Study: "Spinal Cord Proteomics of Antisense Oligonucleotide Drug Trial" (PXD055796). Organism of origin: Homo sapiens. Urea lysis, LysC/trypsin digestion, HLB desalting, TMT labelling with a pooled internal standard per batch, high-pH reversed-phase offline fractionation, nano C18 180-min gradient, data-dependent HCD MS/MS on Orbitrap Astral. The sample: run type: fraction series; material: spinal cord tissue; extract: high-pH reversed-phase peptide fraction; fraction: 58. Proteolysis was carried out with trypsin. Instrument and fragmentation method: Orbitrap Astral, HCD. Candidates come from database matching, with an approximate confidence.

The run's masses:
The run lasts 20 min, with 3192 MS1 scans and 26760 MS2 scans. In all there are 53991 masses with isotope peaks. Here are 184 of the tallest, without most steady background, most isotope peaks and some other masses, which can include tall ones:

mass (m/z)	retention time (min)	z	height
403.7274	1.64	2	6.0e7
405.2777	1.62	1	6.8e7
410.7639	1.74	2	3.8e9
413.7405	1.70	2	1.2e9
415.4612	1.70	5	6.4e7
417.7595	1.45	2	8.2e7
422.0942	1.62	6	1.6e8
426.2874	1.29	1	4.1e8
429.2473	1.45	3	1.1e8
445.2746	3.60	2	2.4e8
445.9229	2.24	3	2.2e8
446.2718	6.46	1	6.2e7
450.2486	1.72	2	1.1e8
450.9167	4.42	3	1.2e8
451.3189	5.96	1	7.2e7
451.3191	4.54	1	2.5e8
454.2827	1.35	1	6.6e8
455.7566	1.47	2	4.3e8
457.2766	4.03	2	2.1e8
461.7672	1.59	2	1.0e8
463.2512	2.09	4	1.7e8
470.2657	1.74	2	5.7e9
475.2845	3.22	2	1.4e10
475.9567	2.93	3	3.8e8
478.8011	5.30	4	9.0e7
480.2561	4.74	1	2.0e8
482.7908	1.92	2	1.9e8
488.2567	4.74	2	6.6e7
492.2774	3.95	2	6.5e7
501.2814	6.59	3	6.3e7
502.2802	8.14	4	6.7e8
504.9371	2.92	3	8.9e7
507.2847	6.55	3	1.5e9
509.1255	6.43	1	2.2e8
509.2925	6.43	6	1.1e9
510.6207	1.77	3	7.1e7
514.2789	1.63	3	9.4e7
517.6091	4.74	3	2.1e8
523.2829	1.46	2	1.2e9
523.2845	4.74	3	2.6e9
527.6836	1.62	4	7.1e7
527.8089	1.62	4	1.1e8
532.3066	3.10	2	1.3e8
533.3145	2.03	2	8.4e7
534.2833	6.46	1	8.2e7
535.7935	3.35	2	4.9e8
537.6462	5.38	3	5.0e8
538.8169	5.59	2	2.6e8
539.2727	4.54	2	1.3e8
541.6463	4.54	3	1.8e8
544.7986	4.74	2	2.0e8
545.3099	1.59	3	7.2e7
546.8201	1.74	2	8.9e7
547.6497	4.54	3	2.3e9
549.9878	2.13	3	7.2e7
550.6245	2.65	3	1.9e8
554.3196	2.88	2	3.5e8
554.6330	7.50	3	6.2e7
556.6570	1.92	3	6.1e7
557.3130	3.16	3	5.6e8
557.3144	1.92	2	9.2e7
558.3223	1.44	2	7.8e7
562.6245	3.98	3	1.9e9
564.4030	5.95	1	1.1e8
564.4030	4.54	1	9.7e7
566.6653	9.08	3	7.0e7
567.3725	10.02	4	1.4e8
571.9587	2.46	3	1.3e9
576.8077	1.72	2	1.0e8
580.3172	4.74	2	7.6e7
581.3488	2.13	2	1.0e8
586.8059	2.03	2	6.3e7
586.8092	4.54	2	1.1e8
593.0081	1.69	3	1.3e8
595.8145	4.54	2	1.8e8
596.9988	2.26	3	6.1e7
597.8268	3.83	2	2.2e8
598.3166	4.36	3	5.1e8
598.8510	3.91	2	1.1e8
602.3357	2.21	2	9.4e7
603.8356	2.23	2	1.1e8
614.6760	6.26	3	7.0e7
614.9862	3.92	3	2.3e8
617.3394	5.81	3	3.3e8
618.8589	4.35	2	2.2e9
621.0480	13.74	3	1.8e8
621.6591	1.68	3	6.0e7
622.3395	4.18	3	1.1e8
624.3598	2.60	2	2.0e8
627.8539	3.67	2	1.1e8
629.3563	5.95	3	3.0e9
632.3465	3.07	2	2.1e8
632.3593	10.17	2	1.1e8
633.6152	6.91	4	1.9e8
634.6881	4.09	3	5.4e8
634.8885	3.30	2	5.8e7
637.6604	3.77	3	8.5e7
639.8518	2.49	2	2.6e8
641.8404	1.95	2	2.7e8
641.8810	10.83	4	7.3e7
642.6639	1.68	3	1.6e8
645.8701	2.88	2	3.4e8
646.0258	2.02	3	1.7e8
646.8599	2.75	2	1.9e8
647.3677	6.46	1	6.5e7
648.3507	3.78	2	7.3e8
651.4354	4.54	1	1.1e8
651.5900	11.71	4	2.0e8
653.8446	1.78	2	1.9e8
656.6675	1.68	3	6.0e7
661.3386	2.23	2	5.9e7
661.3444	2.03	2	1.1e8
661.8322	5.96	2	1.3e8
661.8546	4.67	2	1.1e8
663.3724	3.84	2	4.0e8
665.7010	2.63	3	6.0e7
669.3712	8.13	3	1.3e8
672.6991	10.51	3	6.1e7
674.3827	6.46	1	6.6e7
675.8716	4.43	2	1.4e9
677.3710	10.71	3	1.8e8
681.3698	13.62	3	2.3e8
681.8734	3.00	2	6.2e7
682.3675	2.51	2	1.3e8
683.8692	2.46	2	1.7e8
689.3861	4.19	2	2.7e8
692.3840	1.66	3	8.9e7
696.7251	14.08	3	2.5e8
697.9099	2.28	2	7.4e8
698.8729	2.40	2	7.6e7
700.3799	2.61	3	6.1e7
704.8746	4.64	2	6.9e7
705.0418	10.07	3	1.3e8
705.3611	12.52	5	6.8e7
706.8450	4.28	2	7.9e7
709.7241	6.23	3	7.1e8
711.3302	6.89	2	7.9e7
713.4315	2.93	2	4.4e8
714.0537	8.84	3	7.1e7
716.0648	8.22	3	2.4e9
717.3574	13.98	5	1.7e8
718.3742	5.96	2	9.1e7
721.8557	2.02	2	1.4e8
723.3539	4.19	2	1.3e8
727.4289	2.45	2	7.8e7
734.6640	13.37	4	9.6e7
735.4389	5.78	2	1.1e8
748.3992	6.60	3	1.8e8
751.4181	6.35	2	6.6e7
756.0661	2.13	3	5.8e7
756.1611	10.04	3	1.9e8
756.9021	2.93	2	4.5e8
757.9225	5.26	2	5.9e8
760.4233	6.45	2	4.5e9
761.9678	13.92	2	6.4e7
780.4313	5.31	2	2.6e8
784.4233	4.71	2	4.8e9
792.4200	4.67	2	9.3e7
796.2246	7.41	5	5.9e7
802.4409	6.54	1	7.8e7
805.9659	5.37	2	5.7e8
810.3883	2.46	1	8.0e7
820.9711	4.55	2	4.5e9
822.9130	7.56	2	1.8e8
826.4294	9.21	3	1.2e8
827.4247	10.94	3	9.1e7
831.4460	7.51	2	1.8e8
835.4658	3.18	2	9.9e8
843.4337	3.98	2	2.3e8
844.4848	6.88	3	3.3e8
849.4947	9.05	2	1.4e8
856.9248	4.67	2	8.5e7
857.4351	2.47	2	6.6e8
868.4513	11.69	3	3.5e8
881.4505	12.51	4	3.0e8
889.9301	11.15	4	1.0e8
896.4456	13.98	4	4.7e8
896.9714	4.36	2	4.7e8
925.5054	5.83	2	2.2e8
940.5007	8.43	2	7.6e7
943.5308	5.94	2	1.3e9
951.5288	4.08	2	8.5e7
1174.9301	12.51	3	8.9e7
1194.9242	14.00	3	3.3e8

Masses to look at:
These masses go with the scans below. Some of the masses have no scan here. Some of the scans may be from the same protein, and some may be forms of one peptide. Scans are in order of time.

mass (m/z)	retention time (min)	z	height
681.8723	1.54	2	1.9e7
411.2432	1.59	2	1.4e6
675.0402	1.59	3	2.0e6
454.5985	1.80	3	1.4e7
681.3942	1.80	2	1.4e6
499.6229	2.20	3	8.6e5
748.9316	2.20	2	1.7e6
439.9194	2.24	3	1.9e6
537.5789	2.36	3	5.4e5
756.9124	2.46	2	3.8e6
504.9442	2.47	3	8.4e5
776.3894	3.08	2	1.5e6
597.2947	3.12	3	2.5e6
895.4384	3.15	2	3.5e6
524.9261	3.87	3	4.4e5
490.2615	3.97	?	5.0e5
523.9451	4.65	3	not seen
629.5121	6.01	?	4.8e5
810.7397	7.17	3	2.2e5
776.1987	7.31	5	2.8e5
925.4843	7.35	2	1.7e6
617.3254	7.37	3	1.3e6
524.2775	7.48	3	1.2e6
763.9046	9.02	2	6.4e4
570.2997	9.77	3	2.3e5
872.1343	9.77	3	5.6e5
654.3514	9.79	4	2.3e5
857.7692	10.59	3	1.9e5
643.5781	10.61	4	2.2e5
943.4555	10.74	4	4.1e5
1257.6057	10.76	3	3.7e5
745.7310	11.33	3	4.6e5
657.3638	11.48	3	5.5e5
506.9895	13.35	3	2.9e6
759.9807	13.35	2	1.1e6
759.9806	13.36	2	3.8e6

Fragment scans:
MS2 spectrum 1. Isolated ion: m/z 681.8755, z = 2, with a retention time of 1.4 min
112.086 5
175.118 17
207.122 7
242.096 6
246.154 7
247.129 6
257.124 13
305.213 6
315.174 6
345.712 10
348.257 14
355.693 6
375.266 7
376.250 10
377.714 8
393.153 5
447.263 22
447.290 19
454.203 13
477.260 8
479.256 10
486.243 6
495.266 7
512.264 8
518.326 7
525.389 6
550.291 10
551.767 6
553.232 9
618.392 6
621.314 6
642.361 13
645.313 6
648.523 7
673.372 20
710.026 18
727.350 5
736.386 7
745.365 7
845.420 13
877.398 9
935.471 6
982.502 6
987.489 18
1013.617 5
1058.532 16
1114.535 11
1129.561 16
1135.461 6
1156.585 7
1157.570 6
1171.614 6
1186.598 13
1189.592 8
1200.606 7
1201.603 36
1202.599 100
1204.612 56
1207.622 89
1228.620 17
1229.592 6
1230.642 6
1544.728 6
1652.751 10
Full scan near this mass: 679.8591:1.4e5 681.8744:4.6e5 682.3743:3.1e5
Peptide call: [+304.2071]-AAATAGGQGGAAR
Chance of being right: 90%
Also possible: n/a
Source protein: Tubby protein homolog (TUB, P50607)
Ions assigned: 673.37 is parent-NH3++ | 447.29 is b2 | 987.49 is y12 | 175.12 is y1 | 348.26 is a1 | 845.42 is y10 | 376.25 is b1 | 518.33 is b3 | 246.15 is y2 | 1171.61 is b12-NH3 | 305.21 is intact tag | 727.35 is y9-NH3 | 112.09 is R-NH3 immonium

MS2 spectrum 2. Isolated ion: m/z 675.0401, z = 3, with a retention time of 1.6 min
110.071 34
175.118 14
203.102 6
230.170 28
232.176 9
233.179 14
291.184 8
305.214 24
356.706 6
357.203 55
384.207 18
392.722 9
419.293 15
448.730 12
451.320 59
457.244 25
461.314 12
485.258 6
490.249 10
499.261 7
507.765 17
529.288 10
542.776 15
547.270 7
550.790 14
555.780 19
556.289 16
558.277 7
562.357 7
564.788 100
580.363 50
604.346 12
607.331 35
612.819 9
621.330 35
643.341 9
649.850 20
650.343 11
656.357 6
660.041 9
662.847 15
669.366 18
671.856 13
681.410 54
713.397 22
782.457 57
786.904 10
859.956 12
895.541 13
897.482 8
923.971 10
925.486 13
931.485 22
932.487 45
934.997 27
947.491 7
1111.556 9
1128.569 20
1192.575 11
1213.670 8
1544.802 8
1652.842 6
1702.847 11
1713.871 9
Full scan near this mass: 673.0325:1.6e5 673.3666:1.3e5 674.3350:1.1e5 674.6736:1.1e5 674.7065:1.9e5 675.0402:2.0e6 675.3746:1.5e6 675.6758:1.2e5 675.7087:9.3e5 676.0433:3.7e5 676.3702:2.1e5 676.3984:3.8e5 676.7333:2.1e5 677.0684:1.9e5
Peptide call: [+304.2071]-RHDAETNITTEK[+304.2071]
Chance of being right: 99%
Also possible: n/a
Source protein: Kinesin-like protein KIF1A (KIF1A, Q12756)
Ions assigned: 564.79 is b7++ | 451.32 is y1 | 782.46 is y4 | 357.20 is b3++ | 681.41 is y3 | 580.36 is y2 | 621.33 is b8++ | 110.07 is H immonium | 457.24 is b5++ | 305.21 is intact tag | 713.40 is b3 | 1128.57 is b7 | 555.78 is b7-H2O++ | 384.21 is b4-NH3++ | 669.37 is parent-NH3+++ | 507.77 is b6++ | 662.85 is b9-H2O++ | 671.86 is b9++ | 895.54 is y5 | 448.73 is b5-NH3++ | 461.31 is b1 | 786.90 is b11++ | 612.82 is b8-NH3++ | 392.72 is b4++ | 1544.80 is y11-H2O | 562.36 is y2-H2O | 203.10 is internal TT

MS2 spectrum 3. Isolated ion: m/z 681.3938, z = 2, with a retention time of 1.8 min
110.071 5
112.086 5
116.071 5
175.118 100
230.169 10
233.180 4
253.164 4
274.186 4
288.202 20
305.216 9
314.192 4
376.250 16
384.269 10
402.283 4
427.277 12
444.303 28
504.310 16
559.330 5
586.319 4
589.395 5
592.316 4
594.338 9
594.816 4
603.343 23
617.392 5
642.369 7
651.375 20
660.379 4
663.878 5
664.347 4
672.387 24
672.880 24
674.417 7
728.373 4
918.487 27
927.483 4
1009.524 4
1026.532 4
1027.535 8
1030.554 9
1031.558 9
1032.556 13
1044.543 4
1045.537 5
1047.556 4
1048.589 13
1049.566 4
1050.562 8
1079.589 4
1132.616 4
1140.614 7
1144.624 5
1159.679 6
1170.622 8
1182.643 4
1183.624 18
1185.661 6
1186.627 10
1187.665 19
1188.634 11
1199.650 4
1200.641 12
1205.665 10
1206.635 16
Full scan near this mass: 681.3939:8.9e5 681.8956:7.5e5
Peptide call: [+304.2071]-AQLGEDIRR
Chance of being right: 99%
Also possible: n/a
Source protein: Protein TFG (TFG, Q92734)
Ions assigned: 175.12 is y1 | 444.30 is y3 | 918.49 is b6 | 672.39 is parent-H2O++ | 672.88 is parent-NH3++ | 1187.67 is b8 | 376.25 is b1 | 504.31 is b2 | 427.28 is y3-NH3 | 1031.56 is b7 | 594.34 is b8++ | 305.22 is intact tag | 674.42 is b4 | 1159.68 is a8 | 112.09 is R-NH3 immonium | 589.40 is a3 | 559.33 is y4 | 617.39 is b3 | 728.37 is y6-NH3 | 314.19 is y2-NH3

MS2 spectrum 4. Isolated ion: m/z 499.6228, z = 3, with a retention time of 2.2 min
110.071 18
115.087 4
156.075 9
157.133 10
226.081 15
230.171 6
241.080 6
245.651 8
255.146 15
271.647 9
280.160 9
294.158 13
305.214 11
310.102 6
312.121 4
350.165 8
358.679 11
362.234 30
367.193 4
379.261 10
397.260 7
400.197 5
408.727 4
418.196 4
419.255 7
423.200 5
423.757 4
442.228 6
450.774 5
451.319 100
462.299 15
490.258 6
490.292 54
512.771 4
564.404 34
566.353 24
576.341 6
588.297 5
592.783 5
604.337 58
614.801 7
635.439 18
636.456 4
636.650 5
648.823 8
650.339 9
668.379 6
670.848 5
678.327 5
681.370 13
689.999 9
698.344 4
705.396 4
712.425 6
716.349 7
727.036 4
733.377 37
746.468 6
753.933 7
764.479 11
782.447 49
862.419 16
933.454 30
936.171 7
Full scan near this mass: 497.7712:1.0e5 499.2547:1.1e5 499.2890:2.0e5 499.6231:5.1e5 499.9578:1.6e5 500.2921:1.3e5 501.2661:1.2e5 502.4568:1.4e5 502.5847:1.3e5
Peptide call: [+304.2071]-GQNEEALK[+304.2071]
Chance of being right: 99%
Also possible: n/a
Source protein: Antiviral innate immune response effector IFIT1 (IFIT1, P09914)
Ions assigned: 451.32 is y1 | 604.34 is b3 | 490.29 is b2 | 733.38 is b4 | 564.40 is y2 | 933.45 is b6 | 362.23 is b1 | 635.44 is y3 | 862.42 is b5 | 462.30 is a2 | 764.48 is y4 | 305.21 is intact tag | 716.35 is b4-NH3 | 576.34 is a3 | 746.47 is y4-H2O

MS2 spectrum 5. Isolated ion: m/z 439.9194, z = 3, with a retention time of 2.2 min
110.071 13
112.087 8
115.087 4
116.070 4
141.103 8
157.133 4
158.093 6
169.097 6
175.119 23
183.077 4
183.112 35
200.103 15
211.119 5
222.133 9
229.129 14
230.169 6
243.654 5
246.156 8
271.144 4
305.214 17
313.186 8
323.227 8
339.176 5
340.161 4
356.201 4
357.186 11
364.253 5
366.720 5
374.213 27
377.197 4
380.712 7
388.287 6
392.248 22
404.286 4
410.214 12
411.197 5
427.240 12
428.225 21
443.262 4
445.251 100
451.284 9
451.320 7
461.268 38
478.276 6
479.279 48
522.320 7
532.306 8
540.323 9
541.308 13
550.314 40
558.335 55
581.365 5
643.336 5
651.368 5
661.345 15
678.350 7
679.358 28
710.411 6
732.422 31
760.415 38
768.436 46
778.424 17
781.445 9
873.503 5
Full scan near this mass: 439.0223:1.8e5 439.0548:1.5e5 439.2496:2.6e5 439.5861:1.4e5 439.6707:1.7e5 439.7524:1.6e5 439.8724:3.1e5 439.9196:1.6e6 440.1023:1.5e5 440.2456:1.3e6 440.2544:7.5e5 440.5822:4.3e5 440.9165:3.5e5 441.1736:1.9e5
Peptide call: no peptide assigned

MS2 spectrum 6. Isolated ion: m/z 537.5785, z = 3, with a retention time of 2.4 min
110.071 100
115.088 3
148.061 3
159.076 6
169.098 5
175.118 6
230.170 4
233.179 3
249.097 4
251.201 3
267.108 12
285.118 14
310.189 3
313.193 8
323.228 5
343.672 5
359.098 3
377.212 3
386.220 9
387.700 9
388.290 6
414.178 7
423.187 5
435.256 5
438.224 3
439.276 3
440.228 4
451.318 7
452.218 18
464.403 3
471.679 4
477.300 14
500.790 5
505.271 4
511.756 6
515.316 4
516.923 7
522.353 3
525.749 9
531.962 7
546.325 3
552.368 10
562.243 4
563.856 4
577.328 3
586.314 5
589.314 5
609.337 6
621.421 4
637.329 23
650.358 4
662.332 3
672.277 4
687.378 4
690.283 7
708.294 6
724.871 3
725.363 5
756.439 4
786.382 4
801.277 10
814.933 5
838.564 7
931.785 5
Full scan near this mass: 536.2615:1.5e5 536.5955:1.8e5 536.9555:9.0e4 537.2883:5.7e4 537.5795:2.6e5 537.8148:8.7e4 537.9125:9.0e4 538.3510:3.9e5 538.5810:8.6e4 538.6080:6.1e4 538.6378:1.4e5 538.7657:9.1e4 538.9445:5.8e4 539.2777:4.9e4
Peptide call: [+304.2071]-TAC[+57.0215]HEFFEHE
Chance of being right: 99%
Also possible: n/a
Source protein: Protein S100-B (S100B, P04271)
Ions assigned: 110.07 is H immonium | 637.33 is b3 | 452.22 is b5++ | 285.12 is y2 | 477.30 is b2 | 267.11 is y2-H2O | 387.70 is b4++ | 525.75 is b6++ | 690.28 is y5-H2O | 414.18 is internal HEF | 609.34 is a3 | 708.29 is y5 | 148.06 is y1

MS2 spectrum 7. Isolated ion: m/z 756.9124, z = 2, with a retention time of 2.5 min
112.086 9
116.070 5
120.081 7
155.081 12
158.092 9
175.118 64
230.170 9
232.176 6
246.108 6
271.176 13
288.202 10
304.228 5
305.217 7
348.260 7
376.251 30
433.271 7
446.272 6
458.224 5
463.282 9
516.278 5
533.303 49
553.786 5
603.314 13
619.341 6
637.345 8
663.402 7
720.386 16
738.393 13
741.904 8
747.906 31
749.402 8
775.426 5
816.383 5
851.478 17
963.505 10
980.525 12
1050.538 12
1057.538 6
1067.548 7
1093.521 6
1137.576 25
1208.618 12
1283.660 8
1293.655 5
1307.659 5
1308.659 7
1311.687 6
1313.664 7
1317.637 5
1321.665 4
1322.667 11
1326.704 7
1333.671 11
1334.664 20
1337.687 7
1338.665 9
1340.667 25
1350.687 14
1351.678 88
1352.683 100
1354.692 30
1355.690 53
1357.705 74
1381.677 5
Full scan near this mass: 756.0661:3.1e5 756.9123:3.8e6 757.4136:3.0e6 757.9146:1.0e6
Peptide call: [+304.2071]-ASSSTLESGTLR
Chance of being right: 99%
Also possible: n/a
Source protein: Tubby protein homolog (TUB, P50607)
Ions assigned: 175.12 is y1 | 533.30 is y5 | 747.91 is parent-H2O++ | 376.25 is b1 | 1137.58 is y11 | 851.48 is b6 | 720.39 is b5-H2O | 738.39 is b5 | 271.18 is y2-NH3 | 980.53 is b7 | 1050.54 is y10 | 963.51 is y9 | 288.20 is y2 | 463.28 is b2 | 158.09 is y1-NH3 | 112.09 is R-NH3 immonium | 637.35 is b4 | 1067.55 is b8 | 619.34 is b4-H2O | 446.27 is y4 | 246.11 is internal SGT | 516.28 is y5-NH3 | 775.43 is y7

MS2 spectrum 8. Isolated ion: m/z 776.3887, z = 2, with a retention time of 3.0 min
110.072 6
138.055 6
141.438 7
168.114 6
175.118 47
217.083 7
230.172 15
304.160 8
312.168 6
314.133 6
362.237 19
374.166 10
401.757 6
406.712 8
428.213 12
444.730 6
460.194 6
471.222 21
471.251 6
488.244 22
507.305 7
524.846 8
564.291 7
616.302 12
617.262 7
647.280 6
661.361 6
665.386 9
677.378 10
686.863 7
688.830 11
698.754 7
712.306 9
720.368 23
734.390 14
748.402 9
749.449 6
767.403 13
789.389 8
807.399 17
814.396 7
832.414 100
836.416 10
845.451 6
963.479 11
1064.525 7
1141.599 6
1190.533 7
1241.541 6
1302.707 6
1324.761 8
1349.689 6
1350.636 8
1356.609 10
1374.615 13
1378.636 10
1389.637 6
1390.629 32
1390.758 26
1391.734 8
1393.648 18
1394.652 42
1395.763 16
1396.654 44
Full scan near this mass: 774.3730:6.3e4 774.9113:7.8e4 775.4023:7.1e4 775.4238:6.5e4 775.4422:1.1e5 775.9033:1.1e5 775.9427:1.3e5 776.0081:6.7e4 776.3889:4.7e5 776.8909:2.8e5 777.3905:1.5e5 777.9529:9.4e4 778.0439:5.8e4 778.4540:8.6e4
Peptide call: [+304.2071]-GWGDSVGTPSER
Chance of being right: 99%
Also possible: n/a
Source protein: Lysophosphatidylserine lipase ABHD12 (ABHD12, Q8N2K0)
Ions assigned: 832.41 is y8 | 175.12 is y1 | 720.37 is b4 | 488.24 is y4 | 471.22 is y4-NH3 | 362.24 is b1 | 807.40 is b5 | 963.48 is b7 | 374.17 is y3-NH3 | 304.16 is y2 | 789.39 is b5-H2O | 1064.53 is b8 | 1190.53 is y11 | 814.40 is y8-H2O | 314.13 is internal PSE

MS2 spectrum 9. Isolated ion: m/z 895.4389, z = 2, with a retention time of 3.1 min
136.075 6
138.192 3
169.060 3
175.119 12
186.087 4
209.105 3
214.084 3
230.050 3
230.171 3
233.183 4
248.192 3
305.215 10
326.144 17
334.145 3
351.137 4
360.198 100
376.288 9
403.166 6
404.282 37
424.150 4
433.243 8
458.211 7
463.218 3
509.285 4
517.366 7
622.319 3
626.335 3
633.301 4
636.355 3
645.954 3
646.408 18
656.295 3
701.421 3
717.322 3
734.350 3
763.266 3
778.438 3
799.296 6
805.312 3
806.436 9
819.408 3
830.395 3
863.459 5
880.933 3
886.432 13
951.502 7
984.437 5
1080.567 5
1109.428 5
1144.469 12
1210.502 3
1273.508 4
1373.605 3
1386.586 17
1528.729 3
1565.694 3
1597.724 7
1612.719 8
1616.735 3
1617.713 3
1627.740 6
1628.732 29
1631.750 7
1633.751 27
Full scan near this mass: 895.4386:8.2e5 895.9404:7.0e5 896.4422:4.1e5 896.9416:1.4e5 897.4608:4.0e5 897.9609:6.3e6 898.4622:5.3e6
Peptide call: [+304.2071]-VIEC[+57.0215]SYTSADGQR
Chance of being right: 99%
Also possible: n/a
Source protein: 7-dehydrocholesterol reductase (DHCR7, Q9UBM7)
Ions assigned: 360.20 is y3 | 404.28 is b1 | 646.41 is b3 | 1386.59 is y12 | 886.43 is parent-H2O++ | 175.12 is y1 | 1144.47 is y10 | 305.22 is intact tag | 376.29 is a1 | 806.44 is b4 | 517.37 is b2 | 403.17 is internal IEC[+57.0215] | 136.08 is Y immonium | 984.44 is y9 | 633.30 is y6 | 1273.51 is y11 | 186.09 is internal GQ | 734.35 is y7 | 717.32 is y7-NH3

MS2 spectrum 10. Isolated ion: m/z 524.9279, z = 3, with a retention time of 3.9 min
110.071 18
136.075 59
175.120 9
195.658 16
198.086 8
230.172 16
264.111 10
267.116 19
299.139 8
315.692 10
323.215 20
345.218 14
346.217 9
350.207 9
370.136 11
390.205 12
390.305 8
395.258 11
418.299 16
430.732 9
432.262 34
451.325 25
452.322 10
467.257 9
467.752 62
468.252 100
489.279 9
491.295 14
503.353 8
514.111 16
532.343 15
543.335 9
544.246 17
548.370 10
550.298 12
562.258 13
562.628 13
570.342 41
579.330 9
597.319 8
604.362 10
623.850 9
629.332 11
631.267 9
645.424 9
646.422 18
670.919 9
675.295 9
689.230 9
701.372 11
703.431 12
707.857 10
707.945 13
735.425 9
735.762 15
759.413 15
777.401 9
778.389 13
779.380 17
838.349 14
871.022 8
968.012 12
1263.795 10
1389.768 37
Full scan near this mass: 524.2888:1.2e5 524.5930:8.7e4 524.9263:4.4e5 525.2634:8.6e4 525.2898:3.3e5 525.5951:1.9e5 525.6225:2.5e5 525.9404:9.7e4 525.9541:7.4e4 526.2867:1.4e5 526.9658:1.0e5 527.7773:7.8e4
Peptide call: [+304.2071]-IETSYMD[-18.0106]GTNR
Chance of being right: 25%
Also possible: [+304.2071]-IETSYMDGT[-18.0106]NR [15%]; none of these [60%]
Source protein: Nidogen-1 (NID1, P14543), if the peptide is right
Ions assigned, assuming the first: 136.08 is Y immonium | 544.25 is y5 | 418.30 is b1 | 838.35 is y7 | 390.21 is y3 | 264.11 is y5-NH3++ | 735.43 is b4 | 175.12 is y1 | 675.30 is y6 | 390.31 is a1

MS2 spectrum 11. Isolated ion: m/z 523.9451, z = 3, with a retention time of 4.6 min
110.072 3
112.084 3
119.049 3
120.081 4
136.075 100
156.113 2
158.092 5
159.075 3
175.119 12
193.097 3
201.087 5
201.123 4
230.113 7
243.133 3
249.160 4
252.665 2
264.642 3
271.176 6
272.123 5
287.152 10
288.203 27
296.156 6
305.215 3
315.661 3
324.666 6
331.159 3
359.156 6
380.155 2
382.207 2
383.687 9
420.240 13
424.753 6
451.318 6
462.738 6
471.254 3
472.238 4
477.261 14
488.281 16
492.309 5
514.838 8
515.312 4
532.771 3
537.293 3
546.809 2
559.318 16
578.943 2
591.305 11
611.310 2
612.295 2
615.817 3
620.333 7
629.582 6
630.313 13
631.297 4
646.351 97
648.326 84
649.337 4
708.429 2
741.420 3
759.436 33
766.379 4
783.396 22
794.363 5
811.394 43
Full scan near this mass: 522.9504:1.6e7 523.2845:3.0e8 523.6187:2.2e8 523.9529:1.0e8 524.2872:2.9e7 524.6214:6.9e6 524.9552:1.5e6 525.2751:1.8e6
Peptide call: [+304.2071]-DGNGYISAAELR
Chance of being right: 99%
Also possible: n/a
Source protein: Calmodulin-1 (CALM1, P0DP23)
Ions assigned: 136.08 is Y immonium | 646.35 is y6 | 648.33 is b4 | 811.39 is b5 | 759.44 is y7 | 288.20 is y2 | 783.40 is a5 | 559.32 is y5 | 488.28 is y4 | 477.26 is b2 | 630.31 is b4-H2O | 420.24 is b1 | 175.12 is y1 | 591.31 is b3 | 230.11 is internal SAA | 620.33 is a4 | 271.18 is y2-NH3 | 359.16 is internal SAAE | 201.09 is internal AE | 272.12 is internal AAE | 794.36 is b5-NH3 | 158.09 is y1-NH3 | 201.12 is internal IS | 631.30 is b4-NH3 | 305.22 is intact tag | 471.25 is y4-NH3 | 741.42 is y7-H2O | 243.13 is internal EL | 159.08 is internal SA

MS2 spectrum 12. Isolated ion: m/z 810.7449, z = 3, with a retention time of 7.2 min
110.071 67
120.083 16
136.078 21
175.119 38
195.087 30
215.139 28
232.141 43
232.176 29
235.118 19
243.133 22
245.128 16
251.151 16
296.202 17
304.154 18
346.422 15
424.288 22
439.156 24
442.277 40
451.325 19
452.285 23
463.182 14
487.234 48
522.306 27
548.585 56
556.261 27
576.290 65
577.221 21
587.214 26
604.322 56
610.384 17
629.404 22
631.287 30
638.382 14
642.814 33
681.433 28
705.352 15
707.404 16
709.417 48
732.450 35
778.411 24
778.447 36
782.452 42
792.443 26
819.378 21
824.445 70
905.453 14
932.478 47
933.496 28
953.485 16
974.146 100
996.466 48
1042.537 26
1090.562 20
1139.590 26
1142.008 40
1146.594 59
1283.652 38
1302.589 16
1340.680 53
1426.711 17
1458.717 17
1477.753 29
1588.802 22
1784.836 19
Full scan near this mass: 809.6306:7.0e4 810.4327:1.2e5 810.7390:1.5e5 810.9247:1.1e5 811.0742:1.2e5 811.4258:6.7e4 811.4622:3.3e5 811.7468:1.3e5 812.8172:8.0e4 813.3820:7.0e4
Peptide call: [+304.2071]-FSGIDEHGHLTIDTELEGR
Chance of being right: 99%
Also possible: n/a
Source protein: Nidogen-1 (NID1, P14543)
Ions assigned: 824.45 is b5 | 110.07 is H immonium | 1146.59 is y10 | 1340.68 is y12 | 709.42 is b4 | 932.48 is y8 | 232.14 is y2 | 1283.65 is y11 | 175.12 is y1 | 642.81 is b9++ | 1477.75 is y13 | 439.16 is internal DEHG | 452.29 is b1 | 424.29 is a1 | 819.38 is y7 | 1090.56 is b7 | 953.49 is b6 | 120.08 is F immonium | 905.45 is b14-H2O++

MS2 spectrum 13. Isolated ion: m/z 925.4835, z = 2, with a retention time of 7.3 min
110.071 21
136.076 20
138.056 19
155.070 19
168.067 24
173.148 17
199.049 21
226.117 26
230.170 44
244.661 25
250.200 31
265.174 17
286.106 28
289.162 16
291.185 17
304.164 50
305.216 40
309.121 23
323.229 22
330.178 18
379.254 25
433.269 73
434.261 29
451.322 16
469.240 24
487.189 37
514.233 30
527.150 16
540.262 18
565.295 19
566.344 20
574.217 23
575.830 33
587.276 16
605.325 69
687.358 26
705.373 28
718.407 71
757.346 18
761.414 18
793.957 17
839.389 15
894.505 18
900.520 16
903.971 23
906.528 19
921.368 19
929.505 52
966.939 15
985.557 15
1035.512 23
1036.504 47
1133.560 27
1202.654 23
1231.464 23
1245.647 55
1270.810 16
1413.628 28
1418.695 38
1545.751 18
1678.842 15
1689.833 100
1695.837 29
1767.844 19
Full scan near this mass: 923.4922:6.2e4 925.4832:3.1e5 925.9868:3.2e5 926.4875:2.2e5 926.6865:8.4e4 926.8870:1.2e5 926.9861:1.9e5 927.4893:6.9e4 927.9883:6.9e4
Peptide call: [+304.2071]-QGDLPVASFTPEER
Chance of being right: 90%
Also possible: n/a
Source protein: EPM2A-interacting protein 1 (EPM2AIP1, Q7L775)
Ions assigned: 433.27 is b1 | 718.41 is b4 | 605.33 is b3 | 1245.65 is y11 | 304.16 is y2 | 305.22 is intact tag | 1035.51 is y9 | 1202.65 is b9-NH3 | 985.56 is b7

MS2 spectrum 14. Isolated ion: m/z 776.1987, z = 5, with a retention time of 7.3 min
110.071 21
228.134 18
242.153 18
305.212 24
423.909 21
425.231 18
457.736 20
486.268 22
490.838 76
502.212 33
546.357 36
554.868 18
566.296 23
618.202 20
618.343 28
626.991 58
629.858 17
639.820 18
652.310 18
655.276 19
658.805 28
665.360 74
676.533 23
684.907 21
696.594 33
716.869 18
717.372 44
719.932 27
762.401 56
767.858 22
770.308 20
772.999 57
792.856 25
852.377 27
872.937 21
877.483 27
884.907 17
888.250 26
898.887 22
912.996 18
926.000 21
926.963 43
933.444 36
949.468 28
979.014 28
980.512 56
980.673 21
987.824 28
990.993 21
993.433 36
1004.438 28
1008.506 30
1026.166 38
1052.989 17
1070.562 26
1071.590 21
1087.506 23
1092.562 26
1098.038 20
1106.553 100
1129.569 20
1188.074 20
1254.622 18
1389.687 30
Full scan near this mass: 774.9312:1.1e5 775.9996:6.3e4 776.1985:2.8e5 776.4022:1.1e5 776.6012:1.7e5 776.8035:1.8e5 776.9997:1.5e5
Peptide call: [+304.2071]-TC[+57.0215]VPSTSAEDMSENVPIAEDTTEQPK[+304.2071]K[+304.2071]
Chance of being right: 55%
Also possible: none of these [45%]
Source protein: Rab proteins geranylgeranyltransferase component A 1 (CHM, P24386), if the peptide is right
Ions assigned: 490.84 is y3++ | 665.36 is b3 | 762.40 is b4 | 546.36 is y4-NH3++ | 305.21 is intact tag | 566.30 is b2 | 980.67 is y3 | 554.87 is y4++

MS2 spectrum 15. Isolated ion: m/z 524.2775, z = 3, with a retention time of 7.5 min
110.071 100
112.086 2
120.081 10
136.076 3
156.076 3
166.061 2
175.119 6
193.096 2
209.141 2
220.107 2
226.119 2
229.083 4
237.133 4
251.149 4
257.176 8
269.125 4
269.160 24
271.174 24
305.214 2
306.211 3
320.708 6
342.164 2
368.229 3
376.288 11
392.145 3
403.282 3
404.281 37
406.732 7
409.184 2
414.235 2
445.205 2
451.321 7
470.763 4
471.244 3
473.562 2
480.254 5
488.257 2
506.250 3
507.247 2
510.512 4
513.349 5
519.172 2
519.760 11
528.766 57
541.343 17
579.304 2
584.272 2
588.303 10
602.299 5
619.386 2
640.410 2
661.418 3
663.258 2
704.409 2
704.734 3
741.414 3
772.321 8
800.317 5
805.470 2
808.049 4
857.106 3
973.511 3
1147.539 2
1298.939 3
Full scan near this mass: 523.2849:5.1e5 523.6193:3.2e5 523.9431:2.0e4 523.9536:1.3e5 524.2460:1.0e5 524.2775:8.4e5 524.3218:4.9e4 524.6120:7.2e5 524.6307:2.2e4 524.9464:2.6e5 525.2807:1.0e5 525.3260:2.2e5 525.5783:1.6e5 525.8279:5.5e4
Peptide call: [+304.2071]-VHVGDEDFVHL
Chance of being right: 99%
Also possible: n/a
Source protein: Cystatin-B (CSTB, P04080)
Ions assigned: 110.07 is H immonium | 528.77 is b7++ | 404.28 is b1 | 271.17 is b2++ | 269.16 is y2 | 541.34 is b2 | 519.76 is b7-H2O++ | 376.29 is a1 | 120.08 is F immonium | 406.73 is b5++ | 320.71 is b3++ | 602.30 is b8++ | 513.35 is a2 | 251.15 is y2-H2O | 237.13 is internal HV | 392.15 is internal EDF | 368.23 is y3 | 305.21 is intact tag | 640.41 is b3 | 209.14 is internal HV-CO | 584.27 is y10++ | 409.18 is internal HVGD

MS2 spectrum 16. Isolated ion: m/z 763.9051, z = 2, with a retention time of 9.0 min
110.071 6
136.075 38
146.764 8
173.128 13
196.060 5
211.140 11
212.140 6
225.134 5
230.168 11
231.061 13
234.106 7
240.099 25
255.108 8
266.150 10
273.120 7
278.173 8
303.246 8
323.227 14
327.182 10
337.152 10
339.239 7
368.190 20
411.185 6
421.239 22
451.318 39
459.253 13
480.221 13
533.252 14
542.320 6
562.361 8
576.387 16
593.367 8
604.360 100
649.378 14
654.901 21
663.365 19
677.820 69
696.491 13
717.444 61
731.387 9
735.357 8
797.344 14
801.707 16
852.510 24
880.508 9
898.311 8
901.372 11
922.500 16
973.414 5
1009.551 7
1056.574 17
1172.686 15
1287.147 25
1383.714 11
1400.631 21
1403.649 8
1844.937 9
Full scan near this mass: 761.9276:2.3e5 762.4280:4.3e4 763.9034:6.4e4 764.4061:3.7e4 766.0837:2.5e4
Peptide call: [+304.2071]-AIDIYEQVGTN
Chance of being right: 99%
Also possible: n/a
Source protein: Alpha-soluble NSF attachment protein (NAPA, P54920)
Ions assigned: 604.36 is b3 | 717.44 is b4 | 136.08 is Y immonium | 852.51 is a5 | 880.51 is b5 | 1009.55 is b6 | 234.11 is y2 | 273.12 is y3-H2O

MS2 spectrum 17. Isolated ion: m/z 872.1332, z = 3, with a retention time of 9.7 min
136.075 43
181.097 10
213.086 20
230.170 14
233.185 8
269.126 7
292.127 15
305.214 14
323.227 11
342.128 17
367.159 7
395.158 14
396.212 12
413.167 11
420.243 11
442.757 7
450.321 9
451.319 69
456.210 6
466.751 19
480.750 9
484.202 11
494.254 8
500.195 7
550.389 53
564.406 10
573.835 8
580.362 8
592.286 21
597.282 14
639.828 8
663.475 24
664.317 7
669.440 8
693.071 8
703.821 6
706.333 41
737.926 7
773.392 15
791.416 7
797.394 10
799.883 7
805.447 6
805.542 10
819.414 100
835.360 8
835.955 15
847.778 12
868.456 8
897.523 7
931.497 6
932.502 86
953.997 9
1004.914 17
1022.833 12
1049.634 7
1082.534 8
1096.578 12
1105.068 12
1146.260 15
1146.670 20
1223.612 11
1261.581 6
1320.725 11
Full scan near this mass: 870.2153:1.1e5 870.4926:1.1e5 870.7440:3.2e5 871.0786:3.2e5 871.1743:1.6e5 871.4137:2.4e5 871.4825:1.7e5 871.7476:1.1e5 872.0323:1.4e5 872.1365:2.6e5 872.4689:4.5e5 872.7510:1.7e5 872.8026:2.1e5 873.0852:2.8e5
Peptide call: [+304.2071]-DGDNIIYQASSPDEAALVK[+304.2071]
Chance of being right: 99%
Also possible: n/a
Source protein: Phospholipid-transporting ATPase IB (ATP8A2, Q9NTI2)
Ions assigned: 819.41 is b5 | 932.50 is b6 | 451.32 is y1 | 550.39 is y2 | 136.08 is Y immonium | 706.33 is b4 | 663.48 is y3 | 592.29 is b3 | 213.09 is internal PD | 1146.67 is y8 | 342.13 is internal PDE | 292.13 is internal YQ | 305.21 is intact tag | 1223.61 is b8 | 1320.73 is y10 | 484.20 is internal PDEAA | 413.17 is internal PDEA | 420.24 is b1 | 805.54 is y5 | 573.84 is y8++ | 1049.63 is y7 | 791.42 is a5

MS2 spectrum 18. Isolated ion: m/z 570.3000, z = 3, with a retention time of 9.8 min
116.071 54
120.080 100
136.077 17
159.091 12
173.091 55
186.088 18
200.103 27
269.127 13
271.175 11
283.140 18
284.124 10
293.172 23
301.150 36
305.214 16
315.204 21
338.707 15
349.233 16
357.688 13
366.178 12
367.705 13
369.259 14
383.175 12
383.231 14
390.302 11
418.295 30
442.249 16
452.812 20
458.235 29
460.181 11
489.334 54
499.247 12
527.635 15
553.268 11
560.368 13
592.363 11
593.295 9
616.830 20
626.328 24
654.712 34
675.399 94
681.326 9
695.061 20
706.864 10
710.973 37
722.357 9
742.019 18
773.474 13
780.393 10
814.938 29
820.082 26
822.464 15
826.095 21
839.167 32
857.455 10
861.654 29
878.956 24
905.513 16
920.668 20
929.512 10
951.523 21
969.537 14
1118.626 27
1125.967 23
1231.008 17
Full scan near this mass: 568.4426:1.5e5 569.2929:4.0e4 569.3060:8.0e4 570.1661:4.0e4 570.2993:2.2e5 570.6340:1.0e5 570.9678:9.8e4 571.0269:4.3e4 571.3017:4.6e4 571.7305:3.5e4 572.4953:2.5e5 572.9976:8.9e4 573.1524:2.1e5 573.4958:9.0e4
Peptide call: [+304.2071]-LAADFENSVRQ[+0.9840]GP
Chance of being right: 75%
Also possible: [+304.2071]-LAADFEN[+0.9840]SVRQGP [15%]
Source protein: Antiviral innate immune response effector IFIT1 (IFIT1, P09914)
Ions assigned, assuming the first: 120.08 is F immonium | 675.40 is b4 | 173.09 is y2 | 116.07 is y1 | 489.33 is b2 | 301.15 is internal NSV | 418.30 is b1 | 458.24 is y4 | 626.33 is y6-H2O | 951.52 is b6 | 283.14 is internal NSV-H2O | 305.21 is intact tag | 822.46 is b5 | 560.37 is b3 | 390.30 is a1 | 284.12 is y3-H2O

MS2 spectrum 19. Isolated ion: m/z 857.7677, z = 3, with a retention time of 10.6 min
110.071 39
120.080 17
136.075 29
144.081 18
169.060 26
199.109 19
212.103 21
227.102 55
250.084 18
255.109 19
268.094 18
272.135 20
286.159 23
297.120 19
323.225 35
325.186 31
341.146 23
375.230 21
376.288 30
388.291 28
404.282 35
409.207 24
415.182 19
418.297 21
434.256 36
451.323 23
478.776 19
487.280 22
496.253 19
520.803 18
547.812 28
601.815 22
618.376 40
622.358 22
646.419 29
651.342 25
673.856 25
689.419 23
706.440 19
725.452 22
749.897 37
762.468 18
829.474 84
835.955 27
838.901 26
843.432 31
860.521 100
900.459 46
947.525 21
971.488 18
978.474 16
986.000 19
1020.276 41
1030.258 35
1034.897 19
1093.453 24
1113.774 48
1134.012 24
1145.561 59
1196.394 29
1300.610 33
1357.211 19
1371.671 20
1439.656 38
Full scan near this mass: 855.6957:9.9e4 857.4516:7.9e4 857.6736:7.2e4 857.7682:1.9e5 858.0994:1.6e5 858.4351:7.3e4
Peptide call: [+304.2071]-VLEVDPENPESSAGYAISAYR
Chance of being right: 90%
Also possible: n/a
Source protein: Antiviral innate immune response effector IFIT1 (IFIT1, P09914)
Ions assigned: 860.52 is b5 | 1145.56 is y11 | 900.46 is y8 | 404.28 is b1 | 843.43 is y7 | 376.29 is a1 | 136.08 is Y immonium | 646.42 is b3 | 341.15 is internal PEN | 1371.67 is y13 | 496.25 is y4 | 971.49 is y9

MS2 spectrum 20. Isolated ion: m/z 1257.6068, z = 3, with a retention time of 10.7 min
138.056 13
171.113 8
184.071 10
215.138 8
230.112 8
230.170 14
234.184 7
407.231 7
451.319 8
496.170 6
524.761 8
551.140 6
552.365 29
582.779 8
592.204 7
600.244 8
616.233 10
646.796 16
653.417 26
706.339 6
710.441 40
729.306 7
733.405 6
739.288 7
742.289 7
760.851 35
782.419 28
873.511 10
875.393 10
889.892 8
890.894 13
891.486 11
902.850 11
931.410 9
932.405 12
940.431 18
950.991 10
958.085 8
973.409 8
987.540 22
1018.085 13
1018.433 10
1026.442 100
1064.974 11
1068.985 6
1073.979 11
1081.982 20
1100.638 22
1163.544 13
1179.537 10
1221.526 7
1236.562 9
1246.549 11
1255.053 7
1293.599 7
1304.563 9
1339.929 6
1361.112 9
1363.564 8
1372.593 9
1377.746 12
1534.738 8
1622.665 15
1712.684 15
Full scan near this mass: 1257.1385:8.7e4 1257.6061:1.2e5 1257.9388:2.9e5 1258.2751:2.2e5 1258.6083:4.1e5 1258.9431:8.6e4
Peptide call: [+304.2071]-C[+57.0215]GFIHEDELDEETGDITQNYINYGTTK[+304.2071]
Chance of being right: 99%
Also possible: n/a
Source protein: Vesicular glutamate transporter 2 (SLC17A6, Q9P2U8)
Ions assigned: 1026.44 is b15++ | 710.44 is y4 | 760.85 is b10++ | 552.37 is y2 | 782.42 is b4 | 653.42 is y3 | 1100.64 is y7 | 987.54 is y6 | 940.43 is b13++ | 646.80 is b8++ | 1163.54 is b7 | 1377.75 is y9 | 1073.98 is b16-H2O++ | 873.51 is y5 | 931.41 is b13-H2O++ | 889.89 is b12++ | 230.11 is internal TQ | 524.76 is b6++ | 215.14 is internal IT | 451.32 is y1

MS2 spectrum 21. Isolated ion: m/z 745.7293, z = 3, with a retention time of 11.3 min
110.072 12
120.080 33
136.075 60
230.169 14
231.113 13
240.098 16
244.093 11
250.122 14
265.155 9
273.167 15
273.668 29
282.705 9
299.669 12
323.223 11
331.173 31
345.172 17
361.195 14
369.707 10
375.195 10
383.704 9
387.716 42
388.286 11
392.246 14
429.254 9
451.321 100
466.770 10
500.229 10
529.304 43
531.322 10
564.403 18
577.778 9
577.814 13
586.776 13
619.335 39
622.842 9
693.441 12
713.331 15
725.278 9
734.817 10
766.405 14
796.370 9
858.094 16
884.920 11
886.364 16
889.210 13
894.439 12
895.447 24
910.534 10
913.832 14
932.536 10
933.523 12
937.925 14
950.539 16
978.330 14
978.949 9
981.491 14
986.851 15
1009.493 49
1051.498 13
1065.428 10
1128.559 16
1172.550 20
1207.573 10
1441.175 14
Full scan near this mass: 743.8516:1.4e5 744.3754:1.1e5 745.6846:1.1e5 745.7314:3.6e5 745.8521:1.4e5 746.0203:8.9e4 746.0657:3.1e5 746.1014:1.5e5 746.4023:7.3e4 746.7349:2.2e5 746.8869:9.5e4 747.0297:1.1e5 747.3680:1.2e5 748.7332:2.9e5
Peptide call: [+304.2071]-DAQFENYLQEELK[+304.2071]
Chance of being right: 99%
Also possible: n/a
Source protein: Septin-8 (SEPTIN8, Q92599)
Ions assigned: 451.32 is y1 | 136.08 is Y immonium | 1009.49 is b6 | 619.34 is b3 | 120.08 is F immonium | 895.45 is b5 | 1172.55 is b7 | 564.40 is y2 | 950.54 is y5 | 981.49 is a6 | 392.25 is a1 | 766.41 is b4 | 693.44 is y3 | 933.52 is y5-NH3 | 932.54 is y5-H2O | 466.77 is y5-H2O++ | 282.71 is y2++

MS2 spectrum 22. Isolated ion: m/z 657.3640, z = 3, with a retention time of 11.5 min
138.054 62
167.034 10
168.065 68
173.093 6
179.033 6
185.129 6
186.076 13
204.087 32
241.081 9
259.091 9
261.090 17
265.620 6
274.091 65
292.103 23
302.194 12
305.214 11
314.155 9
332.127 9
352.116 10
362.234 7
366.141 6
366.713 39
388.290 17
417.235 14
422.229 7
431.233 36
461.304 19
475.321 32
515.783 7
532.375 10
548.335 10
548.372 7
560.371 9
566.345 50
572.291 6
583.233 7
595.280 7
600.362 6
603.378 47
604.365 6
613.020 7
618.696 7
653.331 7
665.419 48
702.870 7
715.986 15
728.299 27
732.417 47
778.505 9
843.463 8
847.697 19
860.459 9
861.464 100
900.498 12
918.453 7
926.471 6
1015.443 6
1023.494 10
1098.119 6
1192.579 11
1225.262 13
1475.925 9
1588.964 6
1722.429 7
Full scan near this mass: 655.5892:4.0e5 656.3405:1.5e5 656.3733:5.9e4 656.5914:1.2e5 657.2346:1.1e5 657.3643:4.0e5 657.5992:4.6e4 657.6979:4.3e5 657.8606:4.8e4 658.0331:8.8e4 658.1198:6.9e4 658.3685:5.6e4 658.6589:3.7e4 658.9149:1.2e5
Peptide call: [+304.2071]-GIQEEMEALVK[+304.2071]D
Chance of being right: 99%
Also possible: n/a
Source protein: Dihydropyrimidinase-related protein 2 (DPYSL2, Q16555)
Ions assigned: 861.46 is b5 | 566.35 is y2 | 665.42 is y3 | 732.42 is b4 | 603.38 is b3 | 475.32 is b2 | 1192.58 is b8 | 305.21 is intact tag | 548.34 is y2-H2O | 778.51 is y4 | 332.13 is internal MEA | 843.46 is b5-H2O | 362.23 is b1

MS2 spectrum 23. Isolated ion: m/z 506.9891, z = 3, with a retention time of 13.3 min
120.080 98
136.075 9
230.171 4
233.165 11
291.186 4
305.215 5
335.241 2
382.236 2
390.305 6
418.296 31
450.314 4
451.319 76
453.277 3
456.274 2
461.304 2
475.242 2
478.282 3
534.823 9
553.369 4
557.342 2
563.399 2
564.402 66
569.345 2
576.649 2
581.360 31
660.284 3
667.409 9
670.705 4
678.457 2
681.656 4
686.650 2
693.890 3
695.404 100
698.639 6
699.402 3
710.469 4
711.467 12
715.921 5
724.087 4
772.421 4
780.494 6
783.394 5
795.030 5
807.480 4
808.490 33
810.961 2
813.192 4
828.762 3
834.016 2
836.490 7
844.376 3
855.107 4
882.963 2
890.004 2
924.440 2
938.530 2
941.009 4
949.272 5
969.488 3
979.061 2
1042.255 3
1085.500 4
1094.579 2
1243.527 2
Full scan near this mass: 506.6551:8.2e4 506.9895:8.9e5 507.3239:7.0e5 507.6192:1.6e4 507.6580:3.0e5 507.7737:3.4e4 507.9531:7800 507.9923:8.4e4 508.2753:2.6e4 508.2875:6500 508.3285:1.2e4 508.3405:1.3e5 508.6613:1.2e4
Peptide call: [+304.2071]-LYNLFLK[+304.2071]
Chance of being right: 99%
Also possible: n/a
Source protein: Succinate--CoA ligase [GDP-forming] subunit beta, mitochondrial (SUCLG2, Q96I99)
Ions assigned: 695.40 is b3 | 120.08 is F immonium | 451.32 is y1 | 564.40 is y2 | 808.49 is b4 | 581.36 is b2 | 418.30 is b1 | 711.47 is y3 | 667.41 is a3 | 136.08 is Y immonium | 390.31 is a1 | 780.49 is a4 | 305.22 is intact tag | 553.37 is a2 | 938.53 is b5-NH3

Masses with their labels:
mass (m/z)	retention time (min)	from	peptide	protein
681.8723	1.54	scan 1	[+304.2071]-AAATAGGQGGAAR	TUB
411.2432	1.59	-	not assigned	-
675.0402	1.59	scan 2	[+304.2071]-RHDAETNITTEK[+304.2071]	KIF1A
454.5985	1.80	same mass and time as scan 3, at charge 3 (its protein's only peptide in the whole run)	[+304.2071]-AQLGEDIRR	TFG (rests on one peptide)
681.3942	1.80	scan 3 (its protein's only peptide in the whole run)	[+304.2071]-AQLGEDIRR	TFG (rests on one peptide)
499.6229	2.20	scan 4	[+304.2071]-GQNEEALK[+304.2071]	IFIT1
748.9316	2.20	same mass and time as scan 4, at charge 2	[+304.2071]-GQNEEALK[+304.2071]	IFIT1
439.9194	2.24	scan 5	not assigned	-
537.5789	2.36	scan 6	[+304.2071]-TAC[+57.0215]HEFFEHE	S100B
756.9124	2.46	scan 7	[+304.2071]-ASSSTLESGTLR	TUB
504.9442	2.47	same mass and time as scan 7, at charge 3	[+304.2071]-ASSSTLESGTLR	TUB
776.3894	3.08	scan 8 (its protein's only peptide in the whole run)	[+304.2071]-GWGDSVGTPSER	ABHD12 (rests on one peptide)
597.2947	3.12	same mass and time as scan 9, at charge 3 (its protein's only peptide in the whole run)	[+304.2071]-VIEC[+57.0215]SYTSADGQR	DHCR7 (rests on one peptide)
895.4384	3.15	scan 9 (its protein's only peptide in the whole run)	[+304.2071]-VIEC[+57.0215]SYTSADGQR	DHCR7 (rests on one peptide)
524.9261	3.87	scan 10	[+304.2071]-IETSYMD[-18.0106]GTNR (only a guess)	NID1, if the peptide is right
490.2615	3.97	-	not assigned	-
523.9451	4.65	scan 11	[+304.2071]-DGNGYISAAELR	CALM1
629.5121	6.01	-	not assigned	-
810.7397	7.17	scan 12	[+304.2071]-FSGIDEHGHLTIDTELEGR	NID1
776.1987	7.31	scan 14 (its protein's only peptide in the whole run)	[+304.2071]-TC[+57.0215]VPSTSAEDMSENVPIAEDTTEQPK[+304.2071]K[+304.2071] (uncertain)	CHM, if the peptide is right (rests on one peptide)
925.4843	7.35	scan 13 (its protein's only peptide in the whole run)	[+304.2071]-QGDLPVASFTPEER	EPM2AIP1 (rests on one peptide)
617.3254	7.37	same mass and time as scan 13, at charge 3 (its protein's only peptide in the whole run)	[+304.2071]-QGDLPVASFTPEER	EPM2AIP1 (rests on one peptide)
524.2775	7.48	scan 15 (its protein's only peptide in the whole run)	[+304.2071]-VHVGDEDFVHL	CSTB (rests on one peptide)
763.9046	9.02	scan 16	[+304.2071]-AIDIYEQVGTN	NAPA
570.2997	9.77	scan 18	[+304.2071]-LAADFENSVRQ[+0.9840]GP (uncertain)	IFIT1
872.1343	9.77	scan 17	[+304.2071]-DGDNIIYQASSPDEAALVK[+304.2071]	ATP8A2
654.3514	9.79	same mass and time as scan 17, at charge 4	[+304.2071]-DGDNIIYQASSPDEAALVK[+304.2071]	ATP8A2
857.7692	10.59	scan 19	[+304.2071]-VLEVDPENPESSAGYAISAYR	IFIT1
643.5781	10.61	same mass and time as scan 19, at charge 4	[+304.2071]-VLEVDPENPESSAGYAISAYR	IFIT1
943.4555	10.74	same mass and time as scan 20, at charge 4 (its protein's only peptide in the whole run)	[+304.2071]-C[+57.0215]GFIHEDELDEETGDITQNYINYGTTK[+304.2071]	SLC17A6 (rests on one peptide)
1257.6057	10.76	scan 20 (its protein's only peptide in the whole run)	[+304.2071]-C[+57.0215]GFIHEDELDEETGDITQNYINYGTTK[+304.2071]	SLC17A6 (rests on one peptide)
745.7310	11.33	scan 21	[+304.2071]-DAQFENYLQEELK[+304.2071]	SEPTIN8
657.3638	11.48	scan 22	[+304.2071]-GIQEEMEALVK[+304.2071]D	DPYSL2
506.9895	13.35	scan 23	[+304.2071]-LYNLFLK[+304.2071]	SUCLG2
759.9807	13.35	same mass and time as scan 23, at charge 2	[+304.2071]-LYNLFLK[+304.2071]	SUCLG2
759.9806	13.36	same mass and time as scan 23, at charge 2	[+304.2071]-LYNLFLK[+304.2071]	SUCLG2

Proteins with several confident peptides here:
- Scans 1 and 7: 2 peptides of Tubby protein homolog (TUB, P50607). These scans cover residues 112-124 and 353-364 of its 506 residues.
- Scans 4, 18 and 19: 3 peptides of Antiviral innate immune response effector IFIT1 (IFIT1, P09914). These scans cover residues 66-73, 167-187 and 466-478 of its 478 residues.